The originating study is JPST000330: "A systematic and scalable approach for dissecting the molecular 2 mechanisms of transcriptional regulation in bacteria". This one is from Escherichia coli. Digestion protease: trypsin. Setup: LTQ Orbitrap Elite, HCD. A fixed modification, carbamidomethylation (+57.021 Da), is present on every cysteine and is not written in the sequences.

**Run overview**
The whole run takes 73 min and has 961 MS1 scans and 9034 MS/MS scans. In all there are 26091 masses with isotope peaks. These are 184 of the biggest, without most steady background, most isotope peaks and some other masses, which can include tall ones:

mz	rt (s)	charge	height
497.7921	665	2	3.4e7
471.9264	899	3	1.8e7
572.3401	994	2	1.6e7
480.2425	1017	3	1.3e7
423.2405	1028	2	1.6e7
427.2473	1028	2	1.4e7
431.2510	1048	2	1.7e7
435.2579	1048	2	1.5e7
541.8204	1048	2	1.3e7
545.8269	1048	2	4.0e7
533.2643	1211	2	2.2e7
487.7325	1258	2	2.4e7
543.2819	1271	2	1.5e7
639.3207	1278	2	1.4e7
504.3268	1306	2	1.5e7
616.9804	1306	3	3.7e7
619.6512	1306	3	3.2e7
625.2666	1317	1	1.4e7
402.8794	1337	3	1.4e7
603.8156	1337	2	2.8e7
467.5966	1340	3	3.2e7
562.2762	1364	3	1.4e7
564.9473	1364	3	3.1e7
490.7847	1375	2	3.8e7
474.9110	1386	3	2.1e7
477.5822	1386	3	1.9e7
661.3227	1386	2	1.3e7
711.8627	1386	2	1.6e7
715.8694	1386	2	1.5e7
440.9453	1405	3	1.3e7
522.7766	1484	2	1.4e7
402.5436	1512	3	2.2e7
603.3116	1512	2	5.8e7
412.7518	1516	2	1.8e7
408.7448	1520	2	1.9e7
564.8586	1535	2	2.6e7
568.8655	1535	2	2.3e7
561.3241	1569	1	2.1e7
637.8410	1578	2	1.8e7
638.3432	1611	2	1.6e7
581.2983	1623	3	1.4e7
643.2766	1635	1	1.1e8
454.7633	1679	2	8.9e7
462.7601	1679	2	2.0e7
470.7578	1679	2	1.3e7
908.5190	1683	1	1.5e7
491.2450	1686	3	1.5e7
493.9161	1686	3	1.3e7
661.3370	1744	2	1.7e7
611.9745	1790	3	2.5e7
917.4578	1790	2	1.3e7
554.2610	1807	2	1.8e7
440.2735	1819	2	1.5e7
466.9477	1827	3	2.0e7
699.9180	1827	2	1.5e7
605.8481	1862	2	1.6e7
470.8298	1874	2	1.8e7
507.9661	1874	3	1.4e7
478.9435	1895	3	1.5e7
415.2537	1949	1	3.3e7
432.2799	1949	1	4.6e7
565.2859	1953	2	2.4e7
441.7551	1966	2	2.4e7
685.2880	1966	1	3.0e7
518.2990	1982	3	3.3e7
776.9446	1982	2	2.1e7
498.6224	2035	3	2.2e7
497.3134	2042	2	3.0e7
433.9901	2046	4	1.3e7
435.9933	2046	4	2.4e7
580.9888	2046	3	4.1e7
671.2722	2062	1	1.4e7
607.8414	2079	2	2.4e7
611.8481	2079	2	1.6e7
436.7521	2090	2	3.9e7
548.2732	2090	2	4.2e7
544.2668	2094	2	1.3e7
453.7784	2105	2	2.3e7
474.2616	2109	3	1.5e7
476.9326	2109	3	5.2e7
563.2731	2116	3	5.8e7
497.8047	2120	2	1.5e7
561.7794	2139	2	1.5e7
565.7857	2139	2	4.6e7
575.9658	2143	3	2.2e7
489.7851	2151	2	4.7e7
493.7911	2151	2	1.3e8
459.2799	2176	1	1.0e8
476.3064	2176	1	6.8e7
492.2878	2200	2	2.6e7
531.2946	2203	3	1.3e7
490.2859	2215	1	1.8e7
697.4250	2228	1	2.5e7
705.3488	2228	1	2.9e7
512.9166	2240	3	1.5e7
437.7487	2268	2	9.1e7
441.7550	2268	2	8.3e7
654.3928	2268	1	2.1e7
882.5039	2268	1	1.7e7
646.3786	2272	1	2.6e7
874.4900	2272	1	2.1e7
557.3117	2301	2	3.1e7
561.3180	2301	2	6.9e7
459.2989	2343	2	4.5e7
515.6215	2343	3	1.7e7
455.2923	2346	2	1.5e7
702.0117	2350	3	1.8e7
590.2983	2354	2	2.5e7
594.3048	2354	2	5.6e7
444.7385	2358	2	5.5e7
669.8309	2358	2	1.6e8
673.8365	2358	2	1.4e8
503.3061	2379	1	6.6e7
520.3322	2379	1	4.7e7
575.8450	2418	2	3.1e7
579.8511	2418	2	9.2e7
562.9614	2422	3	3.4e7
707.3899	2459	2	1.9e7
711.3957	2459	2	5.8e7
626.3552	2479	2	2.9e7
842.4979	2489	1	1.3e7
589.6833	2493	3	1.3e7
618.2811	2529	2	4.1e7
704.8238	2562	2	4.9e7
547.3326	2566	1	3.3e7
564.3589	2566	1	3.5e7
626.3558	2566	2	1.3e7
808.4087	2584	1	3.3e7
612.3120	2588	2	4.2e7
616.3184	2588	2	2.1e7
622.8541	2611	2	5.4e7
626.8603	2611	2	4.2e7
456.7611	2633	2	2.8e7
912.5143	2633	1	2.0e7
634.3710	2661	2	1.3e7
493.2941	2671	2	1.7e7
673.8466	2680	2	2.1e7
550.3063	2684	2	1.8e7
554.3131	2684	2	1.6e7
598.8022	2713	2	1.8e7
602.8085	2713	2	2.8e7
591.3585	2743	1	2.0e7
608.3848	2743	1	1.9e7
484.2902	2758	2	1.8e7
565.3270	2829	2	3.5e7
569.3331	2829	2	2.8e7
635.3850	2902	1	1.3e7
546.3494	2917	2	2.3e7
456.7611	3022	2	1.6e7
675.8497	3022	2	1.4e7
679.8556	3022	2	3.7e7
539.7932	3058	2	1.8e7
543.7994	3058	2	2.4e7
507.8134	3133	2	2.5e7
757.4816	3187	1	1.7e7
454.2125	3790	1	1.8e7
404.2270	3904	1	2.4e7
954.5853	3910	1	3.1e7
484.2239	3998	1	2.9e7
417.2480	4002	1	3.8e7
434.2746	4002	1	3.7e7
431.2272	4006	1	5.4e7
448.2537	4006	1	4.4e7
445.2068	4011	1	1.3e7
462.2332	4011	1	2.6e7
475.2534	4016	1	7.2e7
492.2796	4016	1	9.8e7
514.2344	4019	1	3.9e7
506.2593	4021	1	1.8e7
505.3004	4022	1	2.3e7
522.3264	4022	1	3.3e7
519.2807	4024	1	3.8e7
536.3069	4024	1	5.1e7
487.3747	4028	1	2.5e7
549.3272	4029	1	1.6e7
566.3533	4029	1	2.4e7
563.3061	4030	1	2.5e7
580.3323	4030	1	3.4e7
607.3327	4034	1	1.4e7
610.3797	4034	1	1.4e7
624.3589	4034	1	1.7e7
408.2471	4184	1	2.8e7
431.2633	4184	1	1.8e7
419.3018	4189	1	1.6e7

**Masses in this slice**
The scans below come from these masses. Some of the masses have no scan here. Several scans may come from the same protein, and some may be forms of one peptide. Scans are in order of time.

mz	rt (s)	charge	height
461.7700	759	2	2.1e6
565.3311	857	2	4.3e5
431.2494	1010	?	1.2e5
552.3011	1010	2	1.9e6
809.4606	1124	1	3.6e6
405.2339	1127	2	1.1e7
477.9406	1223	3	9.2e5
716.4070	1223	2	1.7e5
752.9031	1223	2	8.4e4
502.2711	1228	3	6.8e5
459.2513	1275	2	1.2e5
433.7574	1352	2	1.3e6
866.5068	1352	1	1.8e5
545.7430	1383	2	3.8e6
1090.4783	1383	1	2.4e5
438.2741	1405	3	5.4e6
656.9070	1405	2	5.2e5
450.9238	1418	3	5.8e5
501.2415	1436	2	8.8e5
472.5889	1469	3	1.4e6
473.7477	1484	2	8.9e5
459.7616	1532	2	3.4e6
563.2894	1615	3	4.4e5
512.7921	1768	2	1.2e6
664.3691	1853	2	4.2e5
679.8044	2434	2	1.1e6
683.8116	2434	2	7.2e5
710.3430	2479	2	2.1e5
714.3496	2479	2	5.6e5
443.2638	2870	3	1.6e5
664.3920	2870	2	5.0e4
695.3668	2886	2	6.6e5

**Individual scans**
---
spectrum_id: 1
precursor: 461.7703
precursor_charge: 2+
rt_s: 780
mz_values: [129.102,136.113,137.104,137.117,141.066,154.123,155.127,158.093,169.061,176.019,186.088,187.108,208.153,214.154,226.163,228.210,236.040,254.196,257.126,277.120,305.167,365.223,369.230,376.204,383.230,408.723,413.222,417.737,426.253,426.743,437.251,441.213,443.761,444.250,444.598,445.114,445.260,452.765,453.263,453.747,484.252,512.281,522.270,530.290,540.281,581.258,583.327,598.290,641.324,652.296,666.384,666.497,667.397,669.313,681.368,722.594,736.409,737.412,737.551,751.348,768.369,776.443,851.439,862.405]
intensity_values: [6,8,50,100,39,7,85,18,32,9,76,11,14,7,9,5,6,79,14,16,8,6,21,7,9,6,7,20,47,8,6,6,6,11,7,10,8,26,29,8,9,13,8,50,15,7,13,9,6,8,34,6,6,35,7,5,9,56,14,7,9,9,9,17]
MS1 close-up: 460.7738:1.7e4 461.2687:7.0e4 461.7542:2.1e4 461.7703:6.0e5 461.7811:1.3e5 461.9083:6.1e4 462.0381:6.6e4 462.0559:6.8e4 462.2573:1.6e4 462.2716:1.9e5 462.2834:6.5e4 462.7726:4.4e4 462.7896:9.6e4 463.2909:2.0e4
Annotation: y1+ at 155.127 | y2+ at 254.196 | y6++ at 369.230 | y7++ at 426.253 | b2+ at 186.088 | b3+ at 257.126 | y1-H2O+ at 137.117 | y3-H2O+ at 365.223 | y7-NH3++ at 417.737 | b2-NH3+ at 169.061 | b4-NH3+ at 376.204 | a2+ at 158.093 | parent-H2O++ at 452.765 | parent-NH3++ at 453.263 | internal-AK[+8.0142] at 208.153 | internal-FE at 277.120 | internal-K[+8.0142]FE at 413.222
Leading candidate: ANAK[+8.0142]FEVK[+8.0142] [very strong]

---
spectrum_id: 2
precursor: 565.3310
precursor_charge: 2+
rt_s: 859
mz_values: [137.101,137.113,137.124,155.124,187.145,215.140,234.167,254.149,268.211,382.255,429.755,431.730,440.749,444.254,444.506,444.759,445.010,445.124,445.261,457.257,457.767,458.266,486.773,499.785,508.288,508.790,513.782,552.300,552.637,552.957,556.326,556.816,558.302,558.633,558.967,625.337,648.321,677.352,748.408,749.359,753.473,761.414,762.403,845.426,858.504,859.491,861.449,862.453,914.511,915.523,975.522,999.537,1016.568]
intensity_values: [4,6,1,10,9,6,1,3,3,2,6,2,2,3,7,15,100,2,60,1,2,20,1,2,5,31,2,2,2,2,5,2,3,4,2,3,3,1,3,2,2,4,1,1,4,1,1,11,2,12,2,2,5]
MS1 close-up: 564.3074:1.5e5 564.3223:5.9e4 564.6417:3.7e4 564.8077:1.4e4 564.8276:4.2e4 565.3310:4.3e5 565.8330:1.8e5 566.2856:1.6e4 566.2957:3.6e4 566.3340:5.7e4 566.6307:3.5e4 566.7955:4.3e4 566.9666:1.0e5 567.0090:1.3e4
Annotation: y2+ at 268.211 | y3+ at 382.255 | y5+ at 625.337 | y7+ at 858.504 | y7++ at 429.755 | y8+ at 915.523 | y8++ at 458.266 | y9+ at 1016.568 | y9++ at 508.790 | b2+ at 215.140 | b7+ at 748.408 | b8+ at 862.453 | b8++ at 431.730 | y1-H2O+ at 137.113 | y9-NH3+ at 999.537 | y9-H2O++ at 499.785 | b3-H2O+ at 254.149 | b8-NH3+ at 845.426 | a2+ at 187.145 | parent-H2O++ at 556.326 | parent-NH3++ at 556.816
Leading candidate: ITGPK[+8.0142]NENIK[+8.0142] [very strong]

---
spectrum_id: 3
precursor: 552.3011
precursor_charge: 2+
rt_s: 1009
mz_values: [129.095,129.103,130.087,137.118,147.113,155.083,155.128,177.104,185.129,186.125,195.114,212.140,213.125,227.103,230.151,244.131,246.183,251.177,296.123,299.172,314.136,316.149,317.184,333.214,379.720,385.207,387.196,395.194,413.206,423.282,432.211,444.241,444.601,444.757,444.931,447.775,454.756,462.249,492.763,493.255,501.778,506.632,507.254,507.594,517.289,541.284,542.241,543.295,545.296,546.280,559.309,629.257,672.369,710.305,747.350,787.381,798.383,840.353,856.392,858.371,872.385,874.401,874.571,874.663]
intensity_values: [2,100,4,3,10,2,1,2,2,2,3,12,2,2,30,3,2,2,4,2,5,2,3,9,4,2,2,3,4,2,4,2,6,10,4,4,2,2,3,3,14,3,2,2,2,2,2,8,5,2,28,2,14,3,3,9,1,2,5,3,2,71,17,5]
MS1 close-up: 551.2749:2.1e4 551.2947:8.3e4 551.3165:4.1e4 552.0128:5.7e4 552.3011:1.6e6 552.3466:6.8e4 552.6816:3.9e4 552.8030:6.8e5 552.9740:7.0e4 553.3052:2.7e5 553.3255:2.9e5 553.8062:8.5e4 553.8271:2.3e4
Annotation: y1+ at 147.113 | y2+ at 246.183 | y3+ at 333.214 | y5+ at 559.309 | y9++ at 501.778 | b2+ at 230.151 | b3+ at 317.184 | b4+ at 432.211 | b5+ at 545.296 | y1-H2O+ at 129.103 | y1-NH3+ at 130.087 | y4-H2O+ at 444.241 | y7-H2O++ at 385.207 | b2-H2O+ at 212.140 | b2-NH3+ at 213.125 | b3-H2O+ at 299.172 | parent-H2O++ at 543.295 | internal-PES-H2O at 296.123 | internal-PES at 314.136 | internal-SDL at 316.149 | internal-SDLP at 413.206
Leading candidate: TKSDLPESVK [very strong]

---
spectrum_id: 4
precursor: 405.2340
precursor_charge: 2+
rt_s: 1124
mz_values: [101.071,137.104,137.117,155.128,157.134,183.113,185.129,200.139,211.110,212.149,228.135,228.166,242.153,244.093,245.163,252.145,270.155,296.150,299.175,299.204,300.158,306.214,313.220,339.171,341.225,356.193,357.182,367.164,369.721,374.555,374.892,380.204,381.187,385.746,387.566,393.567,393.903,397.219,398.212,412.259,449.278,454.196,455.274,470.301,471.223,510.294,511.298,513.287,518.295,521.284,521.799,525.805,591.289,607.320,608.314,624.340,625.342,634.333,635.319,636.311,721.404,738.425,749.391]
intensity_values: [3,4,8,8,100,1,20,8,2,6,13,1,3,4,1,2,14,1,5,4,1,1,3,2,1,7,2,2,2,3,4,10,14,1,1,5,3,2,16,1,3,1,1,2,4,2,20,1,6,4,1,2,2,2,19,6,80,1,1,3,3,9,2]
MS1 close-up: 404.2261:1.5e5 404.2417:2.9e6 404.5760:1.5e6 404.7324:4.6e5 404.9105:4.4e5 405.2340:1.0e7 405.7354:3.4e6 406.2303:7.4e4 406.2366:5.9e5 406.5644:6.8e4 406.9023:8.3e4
Annotation: y1+ at 155.128 | y2+ at 270.155 | y3+ at 398.212 | y4+ at 511.298 | y5+ at 625.342 | y6+ at 738.425 | y6++ at 369.721 | b2+ at 185.129 | b3+ at 299.175 | b4+ at 412.259 | y1-H2O+ at 137.117 | y2-H2O+ at 252.145 | y3-H2O+ at 380.204 | y3-NH3+ at 381.187 | y5-NH3+ at 608.314 | y6-NH3+ at 721.404 | a2+ at 157.134 | internal-LN-CO at 200.139 | internal-LN at 228.135 | internal-LQ at 242.153 | internal-QD at 244.093 | internal-LNL at 341.225 | internal-NLQ at 356.193 | internal-LQD at 357.182 | internal-NLQD at 471.223 | imm Q at 101.071
Leading candidate: ALNLQDK[+8.0142] [very strong]

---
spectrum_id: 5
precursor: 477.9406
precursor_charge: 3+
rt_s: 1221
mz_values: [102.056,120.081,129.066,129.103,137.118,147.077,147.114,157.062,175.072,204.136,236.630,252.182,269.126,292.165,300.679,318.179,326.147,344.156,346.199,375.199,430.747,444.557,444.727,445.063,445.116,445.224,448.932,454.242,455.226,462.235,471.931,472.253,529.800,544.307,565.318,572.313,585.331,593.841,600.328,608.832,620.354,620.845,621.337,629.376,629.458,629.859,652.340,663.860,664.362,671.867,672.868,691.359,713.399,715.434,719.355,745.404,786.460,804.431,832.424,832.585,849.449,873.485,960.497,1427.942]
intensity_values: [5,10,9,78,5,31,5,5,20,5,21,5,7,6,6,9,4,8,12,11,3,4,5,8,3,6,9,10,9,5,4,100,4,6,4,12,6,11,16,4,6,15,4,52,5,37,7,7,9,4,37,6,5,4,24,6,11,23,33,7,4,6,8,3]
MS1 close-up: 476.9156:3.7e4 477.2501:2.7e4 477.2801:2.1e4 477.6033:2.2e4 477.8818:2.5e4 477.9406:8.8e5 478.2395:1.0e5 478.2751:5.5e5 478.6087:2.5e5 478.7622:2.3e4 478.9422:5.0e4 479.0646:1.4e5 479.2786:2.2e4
Annotation: y1+ at 147.114 | y2+ at 204.136 | y3+ at 318.179 | y4+ at 375.199 | y5+ at 472.253 | y5++ at 236.630 | y6++ at 300.679 | y8++ at 430.747 | y12++ at 629.376 | y13+++ at 448.932 | b2+ at 175.072 | b6+ at 572.313 | y1-H2O+ at 129.103 | y6-NH3++ at 292.165 | y11-NH3++ at 585.331 | y13-NH3++ at 664.362 | b2-H2O+ at 157.062 | b5-H2O+ at 455.226 | a2+ at 147.077 | parent-H2O+++ at 471.931 | internal-PGN at 269.126 | internal-PGNG at 326.147 | imm F at 120.081
Leading candidate: SSAARVFIKPGNGK [very strong]

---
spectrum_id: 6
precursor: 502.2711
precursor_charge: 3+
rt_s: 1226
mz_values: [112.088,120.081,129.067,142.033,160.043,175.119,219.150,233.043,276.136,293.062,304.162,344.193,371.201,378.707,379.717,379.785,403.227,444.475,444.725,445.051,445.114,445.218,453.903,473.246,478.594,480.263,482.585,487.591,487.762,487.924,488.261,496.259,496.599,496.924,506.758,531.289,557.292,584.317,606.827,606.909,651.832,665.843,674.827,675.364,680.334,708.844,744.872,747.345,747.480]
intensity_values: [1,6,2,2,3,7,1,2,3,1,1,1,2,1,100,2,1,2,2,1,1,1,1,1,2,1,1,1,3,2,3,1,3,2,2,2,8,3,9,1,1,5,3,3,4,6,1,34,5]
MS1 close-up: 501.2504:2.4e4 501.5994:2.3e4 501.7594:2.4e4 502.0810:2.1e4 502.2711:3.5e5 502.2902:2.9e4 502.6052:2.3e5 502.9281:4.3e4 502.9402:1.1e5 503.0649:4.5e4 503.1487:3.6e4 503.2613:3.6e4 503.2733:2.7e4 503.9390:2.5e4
Annotation: y1+ at 175.119 | y2+ at 304.162 | y3+ at 403.227 | y4+ at 531.289 | y5++ at 344.193 | y6++ at 379.717 | y12+++ at 478.594 | b2+ at 129.067 | b3+ at 276.136 | b9++ at 487.762 | b12++ at 665.843 | y6-NH3++ at 371.201 | y9-NH3++ at 557.292 | y10-NH3++ at 606.827 | parent-H2O+++ at 496.259 | parent-NH3+++ at 496.599 | imm R-NH3 at 112.088 | imm F at 120.081 | b9++ isotope at 488.261
Leading candidate: AGFVTRDARQVER [very strong]

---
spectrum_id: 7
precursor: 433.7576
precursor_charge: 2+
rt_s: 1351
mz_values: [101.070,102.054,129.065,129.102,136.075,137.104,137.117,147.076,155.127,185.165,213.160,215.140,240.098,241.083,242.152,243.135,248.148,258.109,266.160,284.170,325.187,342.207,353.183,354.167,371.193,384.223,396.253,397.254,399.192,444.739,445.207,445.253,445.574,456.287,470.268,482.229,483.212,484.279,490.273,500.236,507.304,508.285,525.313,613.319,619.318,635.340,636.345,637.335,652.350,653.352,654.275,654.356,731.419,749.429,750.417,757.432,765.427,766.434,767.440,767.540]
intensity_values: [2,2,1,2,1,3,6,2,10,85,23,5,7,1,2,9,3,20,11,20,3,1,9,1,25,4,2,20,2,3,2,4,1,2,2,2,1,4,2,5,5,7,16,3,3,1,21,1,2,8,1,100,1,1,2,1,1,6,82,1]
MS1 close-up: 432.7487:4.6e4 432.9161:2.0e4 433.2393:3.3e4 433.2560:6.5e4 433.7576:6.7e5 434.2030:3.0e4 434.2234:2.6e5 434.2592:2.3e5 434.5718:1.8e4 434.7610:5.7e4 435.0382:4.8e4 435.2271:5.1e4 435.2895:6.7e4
Annotation: y1+ at 155.127 | y2+ at 284.170 | y3+ at 397.254 | y4+ at 525.313 | y5+ at 654.356 | y6+ at 767.440 | y6++ at 384.223 | b2+ at 213.160 | b3+ at 342.207 | y1-H2O+ at 137.117 | y2-H2O+ at 266.160 | y4-H2O+ at 507.304 | y4-NH3+ at 508.285 | y5-H2O+ at 636.345 | y5-NH3+ at 637.335 | y6-H2O+ at 749.429 | y6-NH3+ at 750.417 | a2+ at 185.165 | internal-LE-CO at 215.140 | internal-EQ-H2O at 240.098 | internal-QI at 242.152 | internal-LE at 243.135 | internal-EQ at 258.109 | internal-LEQ-H2O at 353.183 | internal-LEQ at 371.193 | internal-LEQI at 484.279 | internal-EQIE at 500.236 | imm Q at 101.070 | imm E at 102.054
Leading candidate: VLEQIEK[+8.0142] [very strong]

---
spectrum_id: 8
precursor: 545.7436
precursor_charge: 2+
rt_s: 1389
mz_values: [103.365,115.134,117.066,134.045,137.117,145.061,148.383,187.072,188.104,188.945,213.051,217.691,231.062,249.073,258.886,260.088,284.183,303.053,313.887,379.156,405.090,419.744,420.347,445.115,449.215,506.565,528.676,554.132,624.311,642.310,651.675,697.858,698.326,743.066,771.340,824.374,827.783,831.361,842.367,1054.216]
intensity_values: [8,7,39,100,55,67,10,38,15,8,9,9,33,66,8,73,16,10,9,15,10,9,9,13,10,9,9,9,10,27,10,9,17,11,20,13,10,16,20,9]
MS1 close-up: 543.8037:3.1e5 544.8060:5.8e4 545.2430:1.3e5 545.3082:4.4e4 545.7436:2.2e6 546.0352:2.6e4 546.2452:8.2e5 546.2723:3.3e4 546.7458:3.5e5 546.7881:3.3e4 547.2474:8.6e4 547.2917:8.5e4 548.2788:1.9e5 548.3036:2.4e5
Annotation: y1+ at 134.045 | y2+ at 249.073 | b2+ at 145.061 | b3+ at 260.088 | y2-H2O+ at 231.062 | a2+ at 117.066 | internal-AD at 187.072 | internal-FK[+8.0142] at 284.183
Leading candidate: SGDFK[+8.0142]VEADD [very strong]

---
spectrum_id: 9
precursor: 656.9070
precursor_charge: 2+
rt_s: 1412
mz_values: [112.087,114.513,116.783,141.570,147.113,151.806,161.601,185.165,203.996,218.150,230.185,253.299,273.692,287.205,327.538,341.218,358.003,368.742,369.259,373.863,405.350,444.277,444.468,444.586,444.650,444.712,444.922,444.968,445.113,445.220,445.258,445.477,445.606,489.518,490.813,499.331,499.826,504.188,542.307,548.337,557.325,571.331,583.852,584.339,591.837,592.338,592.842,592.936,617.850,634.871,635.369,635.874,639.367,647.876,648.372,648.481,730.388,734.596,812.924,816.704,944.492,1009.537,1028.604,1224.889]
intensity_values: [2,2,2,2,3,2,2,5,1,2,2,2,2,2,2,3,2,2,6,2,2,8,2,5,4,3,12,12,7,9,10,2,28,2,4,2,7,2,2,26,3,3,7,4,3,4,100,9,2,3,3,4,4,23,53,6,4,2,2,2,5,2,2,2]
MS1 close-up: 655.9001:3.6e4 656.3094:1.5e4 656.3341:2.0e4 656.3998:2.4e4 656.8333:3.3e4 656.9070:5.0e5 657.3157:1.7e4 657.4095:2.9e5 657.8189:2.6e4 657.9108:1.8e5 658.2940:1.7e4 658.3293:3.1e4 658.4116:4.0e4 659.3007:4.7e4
Annotation: y1+ at 147.113 | y2+ at 218.150 | b3+ at 369.259 | b9++ at 490.813 | b10++ at 548.337 | b11++ at 583.852 | y5-NH3+ at 571.331 | y10-NH3++ at 542.307 | y11-NH3++ at 591.837 | a2+ at 185.165 | imm R-NH3 at 112.087
Leading candidate: LVRTLAAVRDAK [strong]

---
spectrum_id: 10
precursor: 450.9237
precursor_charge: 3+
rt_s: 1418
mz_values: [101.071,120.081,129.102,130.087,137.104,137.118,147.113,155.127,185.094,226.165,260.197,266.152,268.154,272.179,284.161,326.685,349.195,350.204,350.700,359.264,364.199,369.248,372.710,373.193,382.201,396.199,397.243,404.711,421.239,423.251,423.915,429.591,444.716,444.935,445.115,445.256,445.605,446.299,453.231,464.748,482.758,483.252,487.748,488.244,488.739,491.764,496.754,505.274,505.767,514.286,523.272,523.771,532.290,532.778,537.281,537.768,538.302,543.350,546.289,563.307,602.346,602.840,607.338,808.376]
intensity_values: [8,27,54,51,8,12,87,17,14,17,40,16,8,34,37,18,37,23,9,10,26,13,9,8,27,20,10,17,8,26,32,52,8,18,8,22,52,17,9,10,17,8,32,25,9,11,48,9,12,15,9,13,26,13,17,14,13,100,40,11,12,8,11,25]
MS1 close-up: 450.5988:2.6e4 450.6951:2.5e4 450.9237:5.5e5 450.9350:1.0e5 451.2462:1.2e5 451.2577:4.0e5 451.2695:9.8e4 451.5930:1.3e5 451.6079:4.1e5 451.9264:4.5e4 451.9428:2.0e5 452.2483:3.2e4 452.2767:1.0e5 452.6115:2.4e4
Annotation: y1+ at 147.113 | y2+ at 260.197 | y3+ at 359.264 | y4+ at 446.299 | y5+ at 543.350 | y5++ at 272.179 | b6++ at 404.711 | b8++ at 496.754 | b9++ at 546.289 | y1-H2O+ at 129.102 | y1-NH3+ at 130.087 | b6-NH3++ at 396.199 | b8-H2O++ at 487.748 | b8-NH3++ at 488.244 | b9-H2O++ at 537.281 | parent-CH4SO+++ at 429.591 | internal-PS at 185.094 | internal-PSV-H2O at 266.152 | internal-PSV at 284.161 | internal-FQP at 373.193 | internal-PSVL at 397.243 | imm Q at 101.071 | imm F at 120.081 | b8-NH3++ isotope at 488.739
Leading candidate: M[+15.9949]KRTFQPSVLK [very strong]

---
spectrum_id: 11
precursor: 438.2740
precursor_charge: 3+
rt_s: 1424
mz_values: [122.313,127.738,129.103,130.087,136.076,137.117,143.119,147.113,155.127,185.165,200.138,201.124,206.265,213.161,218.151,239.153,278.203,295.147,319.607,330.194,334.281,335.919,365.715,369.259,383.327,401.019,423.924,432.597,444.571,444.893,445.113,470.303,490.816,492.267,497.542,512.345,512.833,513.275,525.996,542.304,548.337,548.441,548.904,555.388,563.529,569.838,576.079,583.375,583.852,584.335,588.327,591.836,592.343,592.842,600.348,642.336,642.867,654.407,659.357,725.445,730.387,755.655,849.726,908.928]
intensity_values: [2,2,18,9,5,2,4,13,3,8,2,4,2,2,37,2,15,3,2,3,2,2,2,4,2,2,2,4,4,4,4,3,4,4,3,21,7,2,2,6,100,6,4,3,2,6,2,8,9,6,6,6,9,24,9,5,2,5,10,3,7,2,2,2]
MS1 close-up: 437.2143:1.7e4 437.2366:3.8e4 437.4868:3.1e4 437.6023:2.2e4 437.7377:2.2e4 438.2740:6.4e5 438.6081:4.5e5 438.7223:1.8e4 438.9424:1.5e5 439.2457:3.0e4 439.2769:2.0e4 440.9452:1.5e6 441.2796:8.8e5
Same neutral mass as scan 9, at another charge and at about the same time. Shared peaks include that scan's b3+, b9++, b10++, b11++, y1+ and y2+.
Annotation: y1+ at 147.113 | y2+ at 218.151 | y5+ at 588.327 | y6+ at 659.357 | y6++ at 330.194 | y7+ at 730.387 | y7++ at 365.715 | y11++ at 600.348 | b2+ at 213.161 | b3+ at 369.259 | b4+ at 470.303 | b5+ at 583.375 | b6+ at 654.407 | b7+ at 725.445 | b9++ at 490.816 | b10++ at 548.337 | b11++ at 583.852 | y1-H2O+ at 129.103 | y1-NH3+ at 130.087 | y2-H2O+ at 200.138 | y2-NH3+ at 201.124 | y6-NH3+ at 642.336 | y10-NH3++ at 542.304 | y11-NH3++ at 591.836 | a2+ at 185.165 | a5+ at 555.388 | parent-NH3+++ at 432.597 | y11-NH3++ isotope at 592.343
Leading candidate: LVRTLAAVRDAK [very strong]

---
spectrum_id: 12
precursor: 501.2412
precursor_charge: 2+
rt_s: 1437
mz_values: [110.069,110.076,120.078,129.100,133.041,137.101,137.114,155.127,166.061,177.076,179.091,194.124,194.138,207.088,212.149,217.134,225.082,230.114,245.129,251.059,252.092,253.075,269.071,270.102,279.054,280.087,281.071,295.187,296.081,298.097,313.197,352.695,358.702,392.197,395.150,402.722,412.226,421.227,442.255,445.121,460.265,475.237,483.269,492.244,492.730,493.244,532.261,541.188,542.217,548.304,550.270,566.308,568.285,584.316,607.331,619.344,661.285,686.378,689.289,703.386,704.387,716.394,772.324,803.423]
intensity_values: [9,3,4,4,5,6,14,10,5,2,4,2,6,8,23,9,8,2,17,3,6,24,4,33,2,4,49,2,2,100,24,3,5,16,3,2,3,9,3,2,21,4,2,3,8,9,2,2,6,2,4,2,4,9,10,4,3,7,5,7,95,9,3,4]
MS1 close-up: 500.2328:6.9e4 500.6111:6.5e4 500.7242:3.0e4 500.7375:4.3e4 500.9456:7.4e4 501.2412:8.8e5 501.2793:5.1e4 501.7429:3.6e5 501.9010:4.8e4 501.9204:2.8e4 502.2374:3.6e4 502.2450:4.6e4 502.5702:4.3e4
Annotation: y1+ at 155.127 | y2+ at 212.149 | y3+ at 313.197 | y4+ at 460.265 | y5+ at 607.331 | y6+ at 704.387 | y6++ at 352.695 | y7++ at 421.227 | b2+ at 298.097 | b3+ at 395.150 | b4+ at 542.217 | b5+ at 689.289 | y1-H2O+ at 137.114 | y2-H2O+ at 194.138 | y3-H2O+ at 295.187 | y4-H2O+ at 442.255 | y6-H2O+ at 686.378 | y7-H2O++ at 412.226 | b2-H2O+ at 280.087 | b6-H2O+ at 772.324 | a2+ at 270.102 | a5+ at 661.285 | parent-NH3++ at 492.730 | internal-PF-CO at 217.134 | internal-PF at 245.129 | internal-PFF at 392.197 | internal-PFFT at 493.244 | internal-PFFTG at 550.270 | imm C(cam) at 133.041
Leading candidate: CHPFFTGK[+8.0142] [very strong]

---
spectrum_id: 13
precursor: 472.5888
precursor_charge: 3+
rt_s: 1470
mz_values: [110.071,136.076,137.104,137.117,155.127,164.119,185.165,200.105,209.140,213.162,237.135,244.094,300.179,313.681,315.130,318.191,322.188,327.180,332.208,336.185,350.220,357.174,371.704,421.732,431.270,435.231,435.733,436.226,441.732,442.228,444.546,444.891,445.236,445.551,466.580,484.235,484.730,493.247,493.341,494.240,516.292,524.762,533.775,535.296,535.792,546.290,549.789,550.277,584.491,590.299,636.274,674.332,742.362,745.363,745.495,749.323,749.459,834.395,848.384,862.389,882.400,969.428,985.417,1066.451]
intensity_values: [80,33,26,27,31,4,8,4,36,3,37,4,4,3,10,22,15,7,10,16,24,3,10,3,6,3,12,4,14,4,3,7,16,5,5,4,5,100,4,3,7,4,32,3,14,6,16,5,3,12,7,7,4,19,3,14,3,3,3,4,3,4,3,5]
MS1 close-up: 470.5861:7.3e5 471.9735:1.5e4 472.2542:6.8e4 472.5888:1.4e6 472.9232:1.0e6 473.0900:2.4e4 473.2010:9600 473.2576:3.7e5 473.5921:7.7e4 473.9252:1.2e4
Annotation: y1+ at 155.127 | y2+ at 318.191 | y3+ at 431.270 | y7++ at 441.732 | y9++ at 533.775 | b2+ at 237.135 | b3+ at 350.220 | b6++ at 336.185 | b7++ at 371.704 | b8++ at 435.733 | b9++ at 493.247 | b10++ at 549.789 | y1-H2O+ at 137.117 | y2-H2O+ at 300.179 | b3-H2O+ at 332.208 | b5-H2O+ at 516.292 | b6-H2O++ at 327.180 | b9-NH3++ at 484.730 | a2+ at 209.140 | internal-VL-CO at 185.165 | internal-AQ at 200.105 | internal-VL at 213.162 | internal-QD at 244.094 | internal-AQD at 315.130 | internal-QDI at 357.174 | internal-LPSH at 435.231 | internal-PSHAQD at 636.274 | imm H at 110.071 | imm Y at 136.076 | y7++ isotope at 442.228
Leading candidate: HVLPSHAQDIYK[+8.0142] [very strong]

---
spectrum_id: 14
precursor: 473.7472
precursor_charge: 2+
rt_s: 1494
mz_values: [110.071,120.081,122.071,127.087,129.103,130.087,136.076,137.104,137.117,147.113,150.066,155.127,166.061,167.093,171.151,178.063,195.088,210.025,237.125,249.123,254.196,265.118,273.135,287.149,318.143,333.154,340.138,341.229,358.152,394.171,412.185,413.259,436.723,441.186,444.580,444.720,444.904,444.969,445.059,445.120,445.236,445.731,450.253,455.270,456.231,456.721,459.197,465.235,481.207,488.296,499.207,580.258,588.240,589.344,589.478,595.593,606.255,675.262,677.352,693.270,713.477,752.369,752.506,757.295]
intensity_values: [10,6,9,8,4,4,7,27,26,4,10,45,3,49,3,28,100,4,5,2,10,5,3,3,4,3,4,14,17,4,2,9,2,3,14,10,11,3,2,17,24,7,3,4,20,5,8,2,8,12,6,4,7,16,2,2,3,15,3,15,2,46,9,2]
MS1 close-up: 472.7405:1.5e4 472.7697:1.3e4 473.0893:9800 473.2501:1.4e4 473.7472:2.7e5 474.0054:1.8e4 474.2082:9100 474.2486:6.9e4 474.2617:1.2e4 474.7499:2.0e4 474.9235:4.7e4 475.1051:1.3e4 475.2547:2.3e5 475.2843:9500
Annotation: y1+ at 155.127 | y2+ at 254.196 | y3+ at 341.229 | y4+ at 488.296 | y5+ at 589.344 | y7++ at 445.236 | b2+ at 195.088 | b3+ at 358.152 | b4+ at 459.197 | y1-H2O+ at 137.117 | y7-NH3++ at 436.723 | b3-H2O+ at 340.138 | b4-H2O+ at 441.186 | a2+ at 167.093 | parent-NH3++ at 465.235 | internal-YT-CO at 237.125 | internal-TF at 249.123 | internal-YT at 265.118 | internal-YTF-H2O at 394.171 | internal-YTF at 412.185 | imm H at 110.071 | imm F at 120.081 | imm Y at 136.076 | y7++ isotope at 445.731
Leading candidate: GHYTFSVK[+8.0142] [very strong]

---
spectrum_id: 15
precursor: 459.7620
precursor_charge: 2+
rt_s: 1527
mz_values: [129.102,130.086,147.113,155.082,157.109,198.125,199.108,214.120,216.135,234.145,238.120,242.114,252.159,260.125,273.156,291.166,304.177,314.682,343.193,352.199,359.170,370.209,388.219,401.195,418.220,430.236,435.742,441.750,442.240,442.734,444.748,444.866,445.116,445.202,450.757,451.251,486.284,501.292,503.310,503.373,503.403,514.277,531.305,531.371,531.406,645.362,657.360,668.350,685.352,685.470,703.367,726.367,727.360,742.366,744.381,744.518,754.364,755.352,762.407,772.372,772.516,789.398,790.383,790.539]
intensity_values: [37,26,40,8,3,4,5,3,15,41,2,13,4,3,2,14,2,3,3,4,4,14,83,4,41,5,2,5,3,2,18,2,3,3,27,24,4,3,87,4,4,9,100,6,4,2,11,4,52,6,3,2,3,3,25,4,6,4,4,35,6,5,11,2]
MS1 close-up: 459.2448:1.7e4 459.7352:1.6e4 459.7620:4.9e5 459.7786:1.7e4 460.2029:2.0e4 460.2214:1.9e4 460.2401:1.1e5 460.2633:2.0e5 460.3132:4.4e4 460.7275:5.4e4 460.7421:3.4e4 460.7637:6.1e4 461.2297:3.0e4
Annotation: y1+ at 147.113 | y2+ at 234.145 | y3+ at 291.166 | y4+ at 388.219 | y7+ at 762.407 | b2+ at 304.177 | b3+ at 418.220 | b4+ at 531.305 | b5++ at 314.682 | b6++ at 343.193 | y1-H2O+ at 129.102 | y1-NH3+ at 130.086 | y2-H2O+ at 216.135 | y3-H2O+ at 273.156 | y4-H2O+ at 370.209 | b3-NH3+ at 401.195 | b4-NH3+ at 514.277 | b6-NH3+ at 668.350 | a4+ at 503.310 | parent-H2O++ at 450.757 | parent-NH3++ at 451.251 | internal-PG at 155.082 | internal-PGS at 242.114
Leading candidate: RFNIPGSK [very strong]

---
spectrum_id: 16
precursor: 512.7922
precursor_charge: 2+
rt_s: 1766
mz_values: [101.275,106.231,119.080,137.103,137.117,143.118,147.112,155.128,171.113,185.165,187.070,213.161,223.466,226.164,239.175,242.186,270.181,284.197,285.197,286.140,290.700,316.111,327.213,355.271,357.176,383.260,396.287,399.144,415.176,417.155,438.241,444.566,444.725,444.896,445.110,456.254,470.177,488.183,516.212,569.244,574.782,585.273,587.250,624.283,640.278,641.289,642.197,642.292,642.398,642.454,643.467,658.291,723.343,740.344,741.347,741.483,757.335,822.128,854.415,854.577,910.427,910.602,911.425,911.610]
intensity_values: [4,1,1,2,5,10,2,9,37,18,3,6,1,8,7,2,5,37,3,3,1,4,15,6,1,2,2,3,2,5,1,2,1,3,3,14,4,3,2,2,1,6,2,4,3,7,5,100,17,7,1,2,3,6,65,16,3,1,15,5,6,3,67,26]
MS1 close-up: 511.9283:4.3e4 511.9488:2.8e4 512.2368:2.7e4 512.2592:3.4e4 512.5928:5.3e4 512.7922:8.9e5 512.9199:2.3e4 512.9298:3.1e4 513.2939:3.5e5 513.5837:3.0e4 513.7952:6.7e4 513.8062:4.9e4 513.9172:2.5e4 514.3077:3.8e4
Annotation: y1+ at 155.128 | y2+ at 226.164 | y3+ at 327.213 | y4+ at 456.254 | b2+ at 171.113 | b3+ at 284.197 | b4+ at 383.260 | y1-H2O+ at 137.117 | y4-H2O+ at 438.241 | a2+ at 143.118 | a4+ at 355.271 | internal-GLV at 270.181 | internal-VGE at 286.140 | internal-GEE at 316.111 | internal-VGEE at 415.176 | b3+ isotope at 285.197
Leading candidate: IGLVGEETAK[+8.0142] [very strong]

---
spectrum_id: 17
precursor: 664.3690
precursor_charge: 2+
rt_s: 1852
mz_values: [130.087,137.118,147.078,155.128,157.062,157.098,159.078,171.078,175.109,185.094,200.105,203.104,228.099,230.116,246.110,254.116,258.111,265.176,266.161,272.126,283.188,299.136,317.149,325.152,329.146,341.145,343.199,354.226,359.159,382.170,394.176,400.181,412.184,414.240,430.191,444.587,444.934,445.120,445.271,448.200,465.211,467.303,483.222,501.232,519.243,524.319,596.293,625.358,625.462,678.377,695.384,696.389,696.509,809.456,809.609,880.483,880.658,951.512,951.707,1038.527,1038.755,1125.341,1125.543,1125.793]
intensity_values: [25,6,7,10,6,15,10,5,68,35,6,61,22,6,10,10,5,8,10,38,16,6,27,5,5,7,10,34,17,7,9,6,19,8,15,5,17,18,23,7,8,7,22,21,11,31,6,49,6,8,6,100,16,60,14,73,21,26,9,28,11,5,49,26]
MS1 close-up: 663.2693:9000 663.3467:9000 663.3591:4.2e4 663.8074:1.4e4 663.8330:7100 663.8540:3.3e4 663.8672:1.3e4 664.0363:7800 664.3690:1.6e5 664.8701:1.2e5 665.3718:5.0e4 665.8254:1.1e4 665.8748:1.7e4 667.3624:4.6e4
Annotation: y1+ at 155.128 | y2+ at 283.188 | y3+ at 354.226 | y4+ at 467.303 | y5+ at 524.319 | y6+ at 625.358 | y7+ at 696.389 | b2+ at 203.104 | b5+ at 448.200 | b6+ at 519.243 | y1-H2O+ at 137.118 | y2-H2O+ at 265.176 | y2-NH3+ at 266.161 | y7-H2O+ at 678.377 | b2-H2O+ at 185.094 | b3-H2O+ at 272.126 | b4-H2O+ at 359.159 | b5-H2O+ at 430.191 | b6-H2O+ at 501.232 | a2+ at 175.109 | internal-SA at 159.078 | internal-AQ at 200.105 | internal-SSA-H2O at 228.099 | internal-SAA at 230.116 | internal-SSA at 246.110 | internal-SSAA at 317.149 | internal-SAAI at 343.199
Leading candidate: TTSSAAIATGLAQK[+8.0142] [very strong]

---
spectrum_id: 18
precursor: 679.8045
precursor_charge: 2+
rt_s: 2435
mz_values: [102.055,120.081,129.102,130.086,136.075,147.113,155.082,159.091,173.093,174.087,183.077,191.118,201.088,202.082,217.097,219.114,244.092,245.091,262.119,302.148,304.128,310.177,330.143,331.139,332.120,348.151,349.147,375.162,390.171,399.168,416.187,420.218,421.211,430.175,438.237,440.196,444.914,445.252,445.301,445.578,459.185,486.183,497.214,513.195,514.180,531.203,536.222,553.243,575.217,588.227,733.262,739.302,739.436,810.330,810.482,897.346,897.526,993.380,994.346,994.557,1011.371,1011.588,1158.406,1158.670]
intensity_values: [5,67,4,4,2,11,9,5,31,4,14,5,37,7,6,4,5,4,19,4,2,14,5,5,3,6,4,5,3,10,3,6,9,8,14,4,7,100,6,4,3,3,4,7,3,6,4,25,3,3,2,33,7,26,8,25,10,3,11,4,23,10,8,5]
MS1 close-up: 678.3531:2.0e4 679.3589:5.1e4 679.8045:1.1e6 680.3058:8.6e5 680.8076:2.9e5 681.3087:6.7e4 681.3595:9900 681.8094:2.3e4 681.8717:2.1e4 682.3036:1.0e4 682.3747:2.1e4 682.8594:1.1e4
Annotation: y1+ at 147.113 | y2+ at 310.177 | y3+ at 438.237 | b2+ at 201.088 | b3+ at 348.151 | y1-H2O+ at 129.102 | y1-NH3+ at 130.086 | y3-H2O+ at 420.218 | y3-NH3+ at 421.211 | y7-H2O++ at 440.196 | b2-H2O+ at 183.077 | b3-H2O+ at 330.143 | a1+ at 102.055 | a2+ at 173.093 | internal-FNS-H2O at 331.139 | internal-FNS at 349.147 | internal-WDQ at 430.175 | imm F at 120.081 | imm Y at 136.075 | imm W at 159.091
Leading candidate: EAFNSAWDQYK [very strong]

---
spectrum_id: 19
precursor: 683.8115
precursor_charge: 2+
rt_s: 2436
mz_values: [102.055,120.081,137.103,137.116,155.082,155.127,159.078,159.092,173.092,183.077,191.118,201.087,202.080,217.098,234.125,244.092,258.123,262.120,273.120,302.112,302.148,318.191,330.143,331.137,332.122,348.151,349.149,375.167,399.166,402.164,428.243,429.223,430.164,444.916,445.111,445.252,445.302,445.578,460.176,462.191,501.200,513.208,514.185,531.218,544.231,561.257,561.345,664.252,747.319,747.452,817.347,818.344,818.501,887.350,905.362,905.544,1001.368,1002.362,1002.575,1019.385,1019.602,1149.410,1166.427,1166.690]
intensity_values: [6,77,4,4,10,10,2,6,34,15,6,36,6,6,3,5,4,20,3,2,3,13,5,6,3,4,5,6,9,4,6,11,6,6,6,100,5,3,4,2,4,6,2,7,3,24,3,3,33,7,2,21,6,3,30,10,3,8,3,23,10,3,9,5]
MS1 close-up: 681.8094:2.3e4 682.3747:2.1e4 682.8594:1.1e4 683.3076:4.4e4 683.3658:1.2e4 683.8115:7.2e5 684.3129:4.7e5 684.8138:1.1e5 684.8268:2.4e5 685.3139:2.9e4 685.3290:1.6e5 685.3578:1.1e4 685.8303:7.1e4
Against scan 18, this peptide measures about 8.01 Da heavier. Shared peaks include that scan's b2+ and b3+. Moved by the same mass: scan 18's y1+ to 155.127, y2+ to 318.191.
Annotation: y1+ at 155.127 | y2+ at 318.191 | y4+ at 561.257 | b2+ at 201.087 | b3+ at 348.151 | b4+ at 462.191 | y1-H2O+ at 137.116 | y3-H2O+ at 428.243 | y3-NH3+ at 429.223 | y4-NH3+ at 544.231 | b2-H2O+ at 183.077 | b3-H2O+ at 330.143 | b5-H2O+ at 531.218 | a1+ at 102.055 | a2+ at 173.092 | internal-NSA at 273.120 | internal-FNS-H2O at 331.137 | internal-FNS at 349.149 | internal-WDQ at 430.164 | internal-SAWD at 460.176 | internal-AWDQ at 501.200 | imm F at 120.081 | imm W at 159.092
Leading candidate: EAFNSAWDQYK[+8.0142] [very strong]

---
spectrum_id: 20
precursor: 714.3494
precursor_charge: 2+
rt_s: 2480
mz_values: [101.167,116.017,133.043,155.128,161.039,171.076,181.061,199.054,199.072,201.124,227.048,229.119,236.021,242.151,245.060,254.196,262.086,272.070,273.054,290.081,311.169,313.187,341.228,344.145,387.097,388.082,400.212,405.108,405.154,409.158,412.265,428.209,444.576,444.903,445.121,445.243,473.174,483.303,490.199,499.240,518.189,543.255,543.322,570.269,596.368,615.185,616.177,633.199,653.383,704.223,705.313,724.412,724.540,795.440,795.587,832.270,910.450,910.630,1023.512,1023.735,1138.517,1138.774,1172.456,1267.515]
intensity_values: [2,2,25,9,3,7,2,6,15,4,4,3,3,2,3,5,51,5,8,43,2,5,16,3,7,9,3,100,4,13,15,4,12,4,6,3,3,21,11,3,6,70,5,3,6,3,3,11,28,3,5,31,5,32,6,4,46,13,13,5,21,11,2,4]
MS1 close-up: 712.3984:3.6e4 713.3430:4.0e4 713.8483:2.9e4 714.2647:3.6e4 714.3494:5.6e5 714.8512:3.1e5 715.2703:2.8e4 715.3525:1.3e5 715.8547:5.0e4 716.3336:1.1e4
Annotation: y1+ at 155.128 | y2+ at 254.196 | y3+ at 341.228 | y4+ at 412.265 | y5+ at 483.303 | b2+ at 290.081 | b3+ at 405.108 | b4+ at 518.189 | b2-H2O+ at 272.070 | b3-H2O+ at 387.097 | a1+ at 133.043 | a2+ at 262.086 | a4+ at 490.199 | internal-DL-CO at 201.124 | internal-DL at 229.119 | internal-AGI at 242.151 | internal-AAGI at 313.187 | internal-DLD at 344.145
Leading candidate: CEDLDAAGIAASVK[+8.0142] [very strong]

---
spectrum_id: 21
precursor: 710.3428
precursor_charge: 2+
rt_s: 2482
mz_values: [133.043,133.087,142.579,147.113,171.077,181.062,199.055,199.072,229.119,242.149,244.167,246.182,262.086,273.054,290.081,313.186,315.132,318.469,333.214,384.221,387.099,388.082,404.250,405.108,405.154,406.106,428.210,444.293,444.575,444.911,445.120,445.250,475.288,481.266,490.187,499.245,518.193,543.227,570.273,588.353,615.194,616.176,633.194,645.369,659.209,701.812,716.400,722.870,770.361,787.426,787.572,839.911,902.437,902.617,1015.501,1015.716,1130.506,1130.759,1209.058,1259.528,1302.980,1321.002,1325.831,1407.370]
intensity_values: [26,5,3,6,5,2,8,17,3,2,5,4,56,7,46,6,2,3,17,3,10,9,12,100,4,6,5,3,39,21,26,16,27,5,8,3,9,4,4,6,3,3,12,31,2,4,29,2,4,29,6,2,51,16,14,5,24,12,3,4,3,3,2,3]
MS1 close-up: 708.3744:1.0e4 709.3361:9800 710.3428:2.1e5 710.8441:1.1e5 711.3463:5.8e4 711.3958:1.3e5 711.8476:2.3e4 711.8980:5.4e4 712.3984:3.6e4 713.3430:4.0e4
Compared with scan 20, this peptide measures about 8.01 Da lighter. The peaks in common include that scan's b2+, b3+ and b4+. Shifted by that mass: that scan's y1+ to 147.113, y2+ to 246.182, y3+ to 333.214, y4+ to 404.250, y5+ to 475.288.
Annotation: y1+ at 147.113 | y2+ at 246.182 | y3+ at 333.214 | y4+ at 404.250 | y5+ at 475.288 | b2+ at 290.081 | b3+ at 405.108 | b4+ at 518.193 | b3-H2O+ at 387.099 | a1+ at 133.043 | a2+ at 262.086 | internal-DL at 229.119 | internal-AGI at 242.149 | internal-AAGI at 313.186 | internal-DAAG at 315.132 | b3+ isotope at 406.106
Leading candidate: CEDLDAAGIAASVK [very strong]

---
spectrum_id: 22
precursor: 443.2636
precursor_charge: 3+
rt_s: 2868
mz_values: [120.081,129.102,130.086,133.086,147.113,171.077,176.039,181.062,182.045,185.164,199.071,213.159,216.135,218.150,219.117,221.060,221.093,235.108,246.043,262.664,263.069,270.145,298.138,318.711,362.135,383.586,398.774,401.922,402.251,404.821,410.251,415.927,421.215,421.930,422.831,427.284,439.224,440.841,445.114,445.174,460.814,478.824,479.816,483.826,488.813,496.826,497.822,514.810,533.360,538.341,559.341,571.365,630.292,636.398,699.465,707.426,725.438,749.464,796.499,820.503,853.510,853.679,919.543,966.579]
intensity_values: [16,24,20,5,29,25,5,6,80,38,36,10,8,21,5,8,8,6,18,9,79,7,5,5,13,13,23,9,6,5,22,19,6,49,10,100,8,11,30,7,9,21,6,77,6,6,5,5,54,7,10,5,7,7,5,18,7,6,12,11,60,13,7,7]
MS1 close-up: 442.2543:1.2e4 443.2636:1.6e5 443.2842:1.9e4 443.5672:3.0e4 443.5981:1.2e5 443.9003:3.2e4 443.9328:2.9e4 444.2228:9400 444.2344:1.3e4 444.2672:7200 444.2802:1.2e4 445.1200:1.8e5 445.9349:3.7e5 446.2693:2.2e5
Annotation: y1+ at 147.113 | y2+ at 218.150 | y7++ at 398.774 | y8++ at 427.284 | y9++ at 483.826 | y10++ at 533.360 | b2+ at 263.069 | b3+ at 362.135 | y1-H2O+ at 129.102 | y1-NH3+ at 130.086 | b2-CH4SO+ at 199.071 | b3-CH4SO+ at 298.138 | parent-CH4SO+++ at 421.930 | internal-GPVR at 410.251
Leading candidate: DM[+15.9949]VIGPVRLLAK [very strong]

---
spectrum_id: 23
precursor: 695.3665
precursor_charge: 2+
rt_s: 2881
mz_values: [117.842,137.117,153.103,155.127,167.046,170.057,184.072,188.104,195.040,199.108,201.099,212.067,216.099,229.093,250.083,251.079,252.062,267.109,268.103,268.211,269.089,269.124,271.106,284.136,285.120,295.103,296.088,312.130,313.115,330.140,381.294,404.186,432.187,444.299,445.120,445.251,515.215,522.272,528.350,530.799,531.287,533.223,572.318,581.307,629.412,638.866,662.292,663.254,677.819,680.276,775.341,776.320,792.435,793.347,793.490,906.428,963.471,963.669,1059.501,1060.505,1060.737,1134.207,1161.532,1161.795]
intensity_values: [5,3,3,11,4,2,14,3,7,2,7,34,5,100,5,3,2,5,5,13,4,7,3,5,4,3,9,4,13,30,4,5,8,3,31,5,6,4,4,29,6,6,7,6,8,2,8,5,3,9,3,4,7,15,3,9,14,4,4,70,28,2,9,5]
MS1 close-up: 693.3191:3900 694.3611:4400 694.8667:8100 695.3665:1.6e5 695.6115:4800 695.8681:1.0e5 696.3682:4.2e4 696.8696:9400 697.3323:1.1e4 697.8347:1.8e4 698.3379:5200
Annotation: y1+ at 155.127 | y2+ at 268.211 | y3+ at 381.294 | y5+ at 629.412 | y9++ at 530.799 | b2+ at 229.093 | b3+ at 330.140 | y1-H2O+ at 137.117 | y7-NH3++ at 445.251 | y10-H2O++ at 572.318 | b2-NH3+ at 212.067 | b3-H2O+ at 312.130 | b3-NH3+ at 313.115 | a2+ at 201.099 | internal-NT-CO at 188.104 | internal-TP at 199.108 | internal-NT at 216.099 | internal-PGN at 269.124 | internal-PGNY at 432.187
Leading candidate: NNTPGNYTFILK[+8.0142] [very strong]

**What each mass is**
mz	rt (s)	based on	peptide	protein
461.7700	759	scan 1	ANAK[+8.0142]FEVK[+8.0142]	rplJ
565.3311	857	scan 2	ITGPK[+8.0142]NENIK[+8.0142]	yobA
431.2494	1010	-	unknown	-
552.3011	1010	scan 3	TKSDLPESVK	chaB
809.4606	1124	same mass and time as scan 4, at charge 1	ALNLQDK[+8.0142]	rplJ
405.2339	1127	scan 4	ALNLQDK[+8.0142]	rplJ
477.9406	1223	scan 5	SSAARVFIKPGNGK	rpsI
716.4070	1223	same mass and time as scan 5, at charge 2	SSAARVFIKPGNGK	rpsI
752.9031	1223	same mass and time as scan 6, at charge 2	AGFVTRDARQVER	rpsI
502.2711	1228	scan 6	AGFVTRDARQVER	rpsI
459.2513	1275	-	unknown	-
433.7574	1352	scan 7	VLEQIEK[+8.0142]	ilvH
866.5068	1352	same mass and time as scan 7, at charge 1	VLEQIEK[+8.0142]	ilvH
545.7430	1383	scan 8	SGDFK[+8.0142]VEADD	moaC
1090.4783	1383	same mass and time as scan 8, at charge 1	SGDFK[+8.0142]VEADD	moaC
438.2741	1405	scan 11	LVRTLAAVRDAK	rplJ
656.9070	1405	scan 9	LVRTLAAVRDAK	rplJ
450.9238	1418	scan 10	M[+15.9949]KRTFQPSVLK	rpmH
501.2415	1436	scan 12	CHPFFTGK[+8.0142]	rpmE
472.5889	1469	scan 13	HVLPSHAQDIYK[+8.0142]	chaB
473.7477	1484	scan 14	GHYTFSVK[+8.0142]	yobA
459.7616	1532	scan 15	RFNIPGSK	rpmE
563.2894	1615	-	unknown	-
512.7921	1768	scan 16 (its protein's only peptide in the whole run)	IGLVGEETAK[+8.0142]	exbD (rests on one peptide)
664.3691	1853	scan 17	TTSSAAIATGLAQK[+8.0142]	minD
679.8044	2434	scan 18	EAFNSAWDQYK	chaB
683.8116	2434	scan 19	EAFNSAWDQYK[+8.0142]	chaB
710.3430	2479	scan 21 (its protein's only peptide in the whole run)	CEDLDAAGIAASVK	yebF (rests on one peptide)
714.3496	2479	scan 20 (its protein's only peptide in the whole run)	CEDLDAAGIAASVK[+8.0142]	yebF (rests on one peptide)
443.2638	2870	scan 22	DM[+15.9949]VIGPVRLLAK	moaC
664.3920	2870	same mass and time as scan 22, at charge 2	DM[+15.9949]VIGPVRLLAK	moaC
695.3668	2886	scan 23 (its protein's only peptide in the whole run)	NNTPGNYTFILK[+8.0142]	yciO (rests on one peptide)

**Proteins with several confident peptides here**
- Scans 1, 4, 9 and 11: 3 peptides of Large ribosomal subunit protein uL10 (rplJ, P0A7J5). These scans cover residues 2-8, 102-109 and 151-162 of its 165 residues.
- Scans 2 and 14: 2 peptides of Protein YobA (yobA, P0AA57). These scans cover residues 65-74 and 117-124 of its 124 residues.
- Scans 3, 13, 18 and 19: 3 peptides of Putative cation transport regulator ChaB (chaB, P0AE65). These scans cover residues 5-37 of its 76 residues.
- Scans 5 and 6: 2 peptides of Small ribosomal subunit protein uS9 (rpsI, P0A7X5). These scans cover residues 14-27 and 101-113 of its 130 residues.
- Scans 8 and 22: 2 peptides of Cyclic pyranopterin monophosphate synthase (moaC, P0A740). These scans cover residues 136-147 and 152-161 of its 161 residues.
- Scans 12 and 15: 2 peptides of Large ribosomal subunit protein bL31 (rpmE, P0A7N0). These scans cover residues 40-47 and 63-70 of its 70 residues.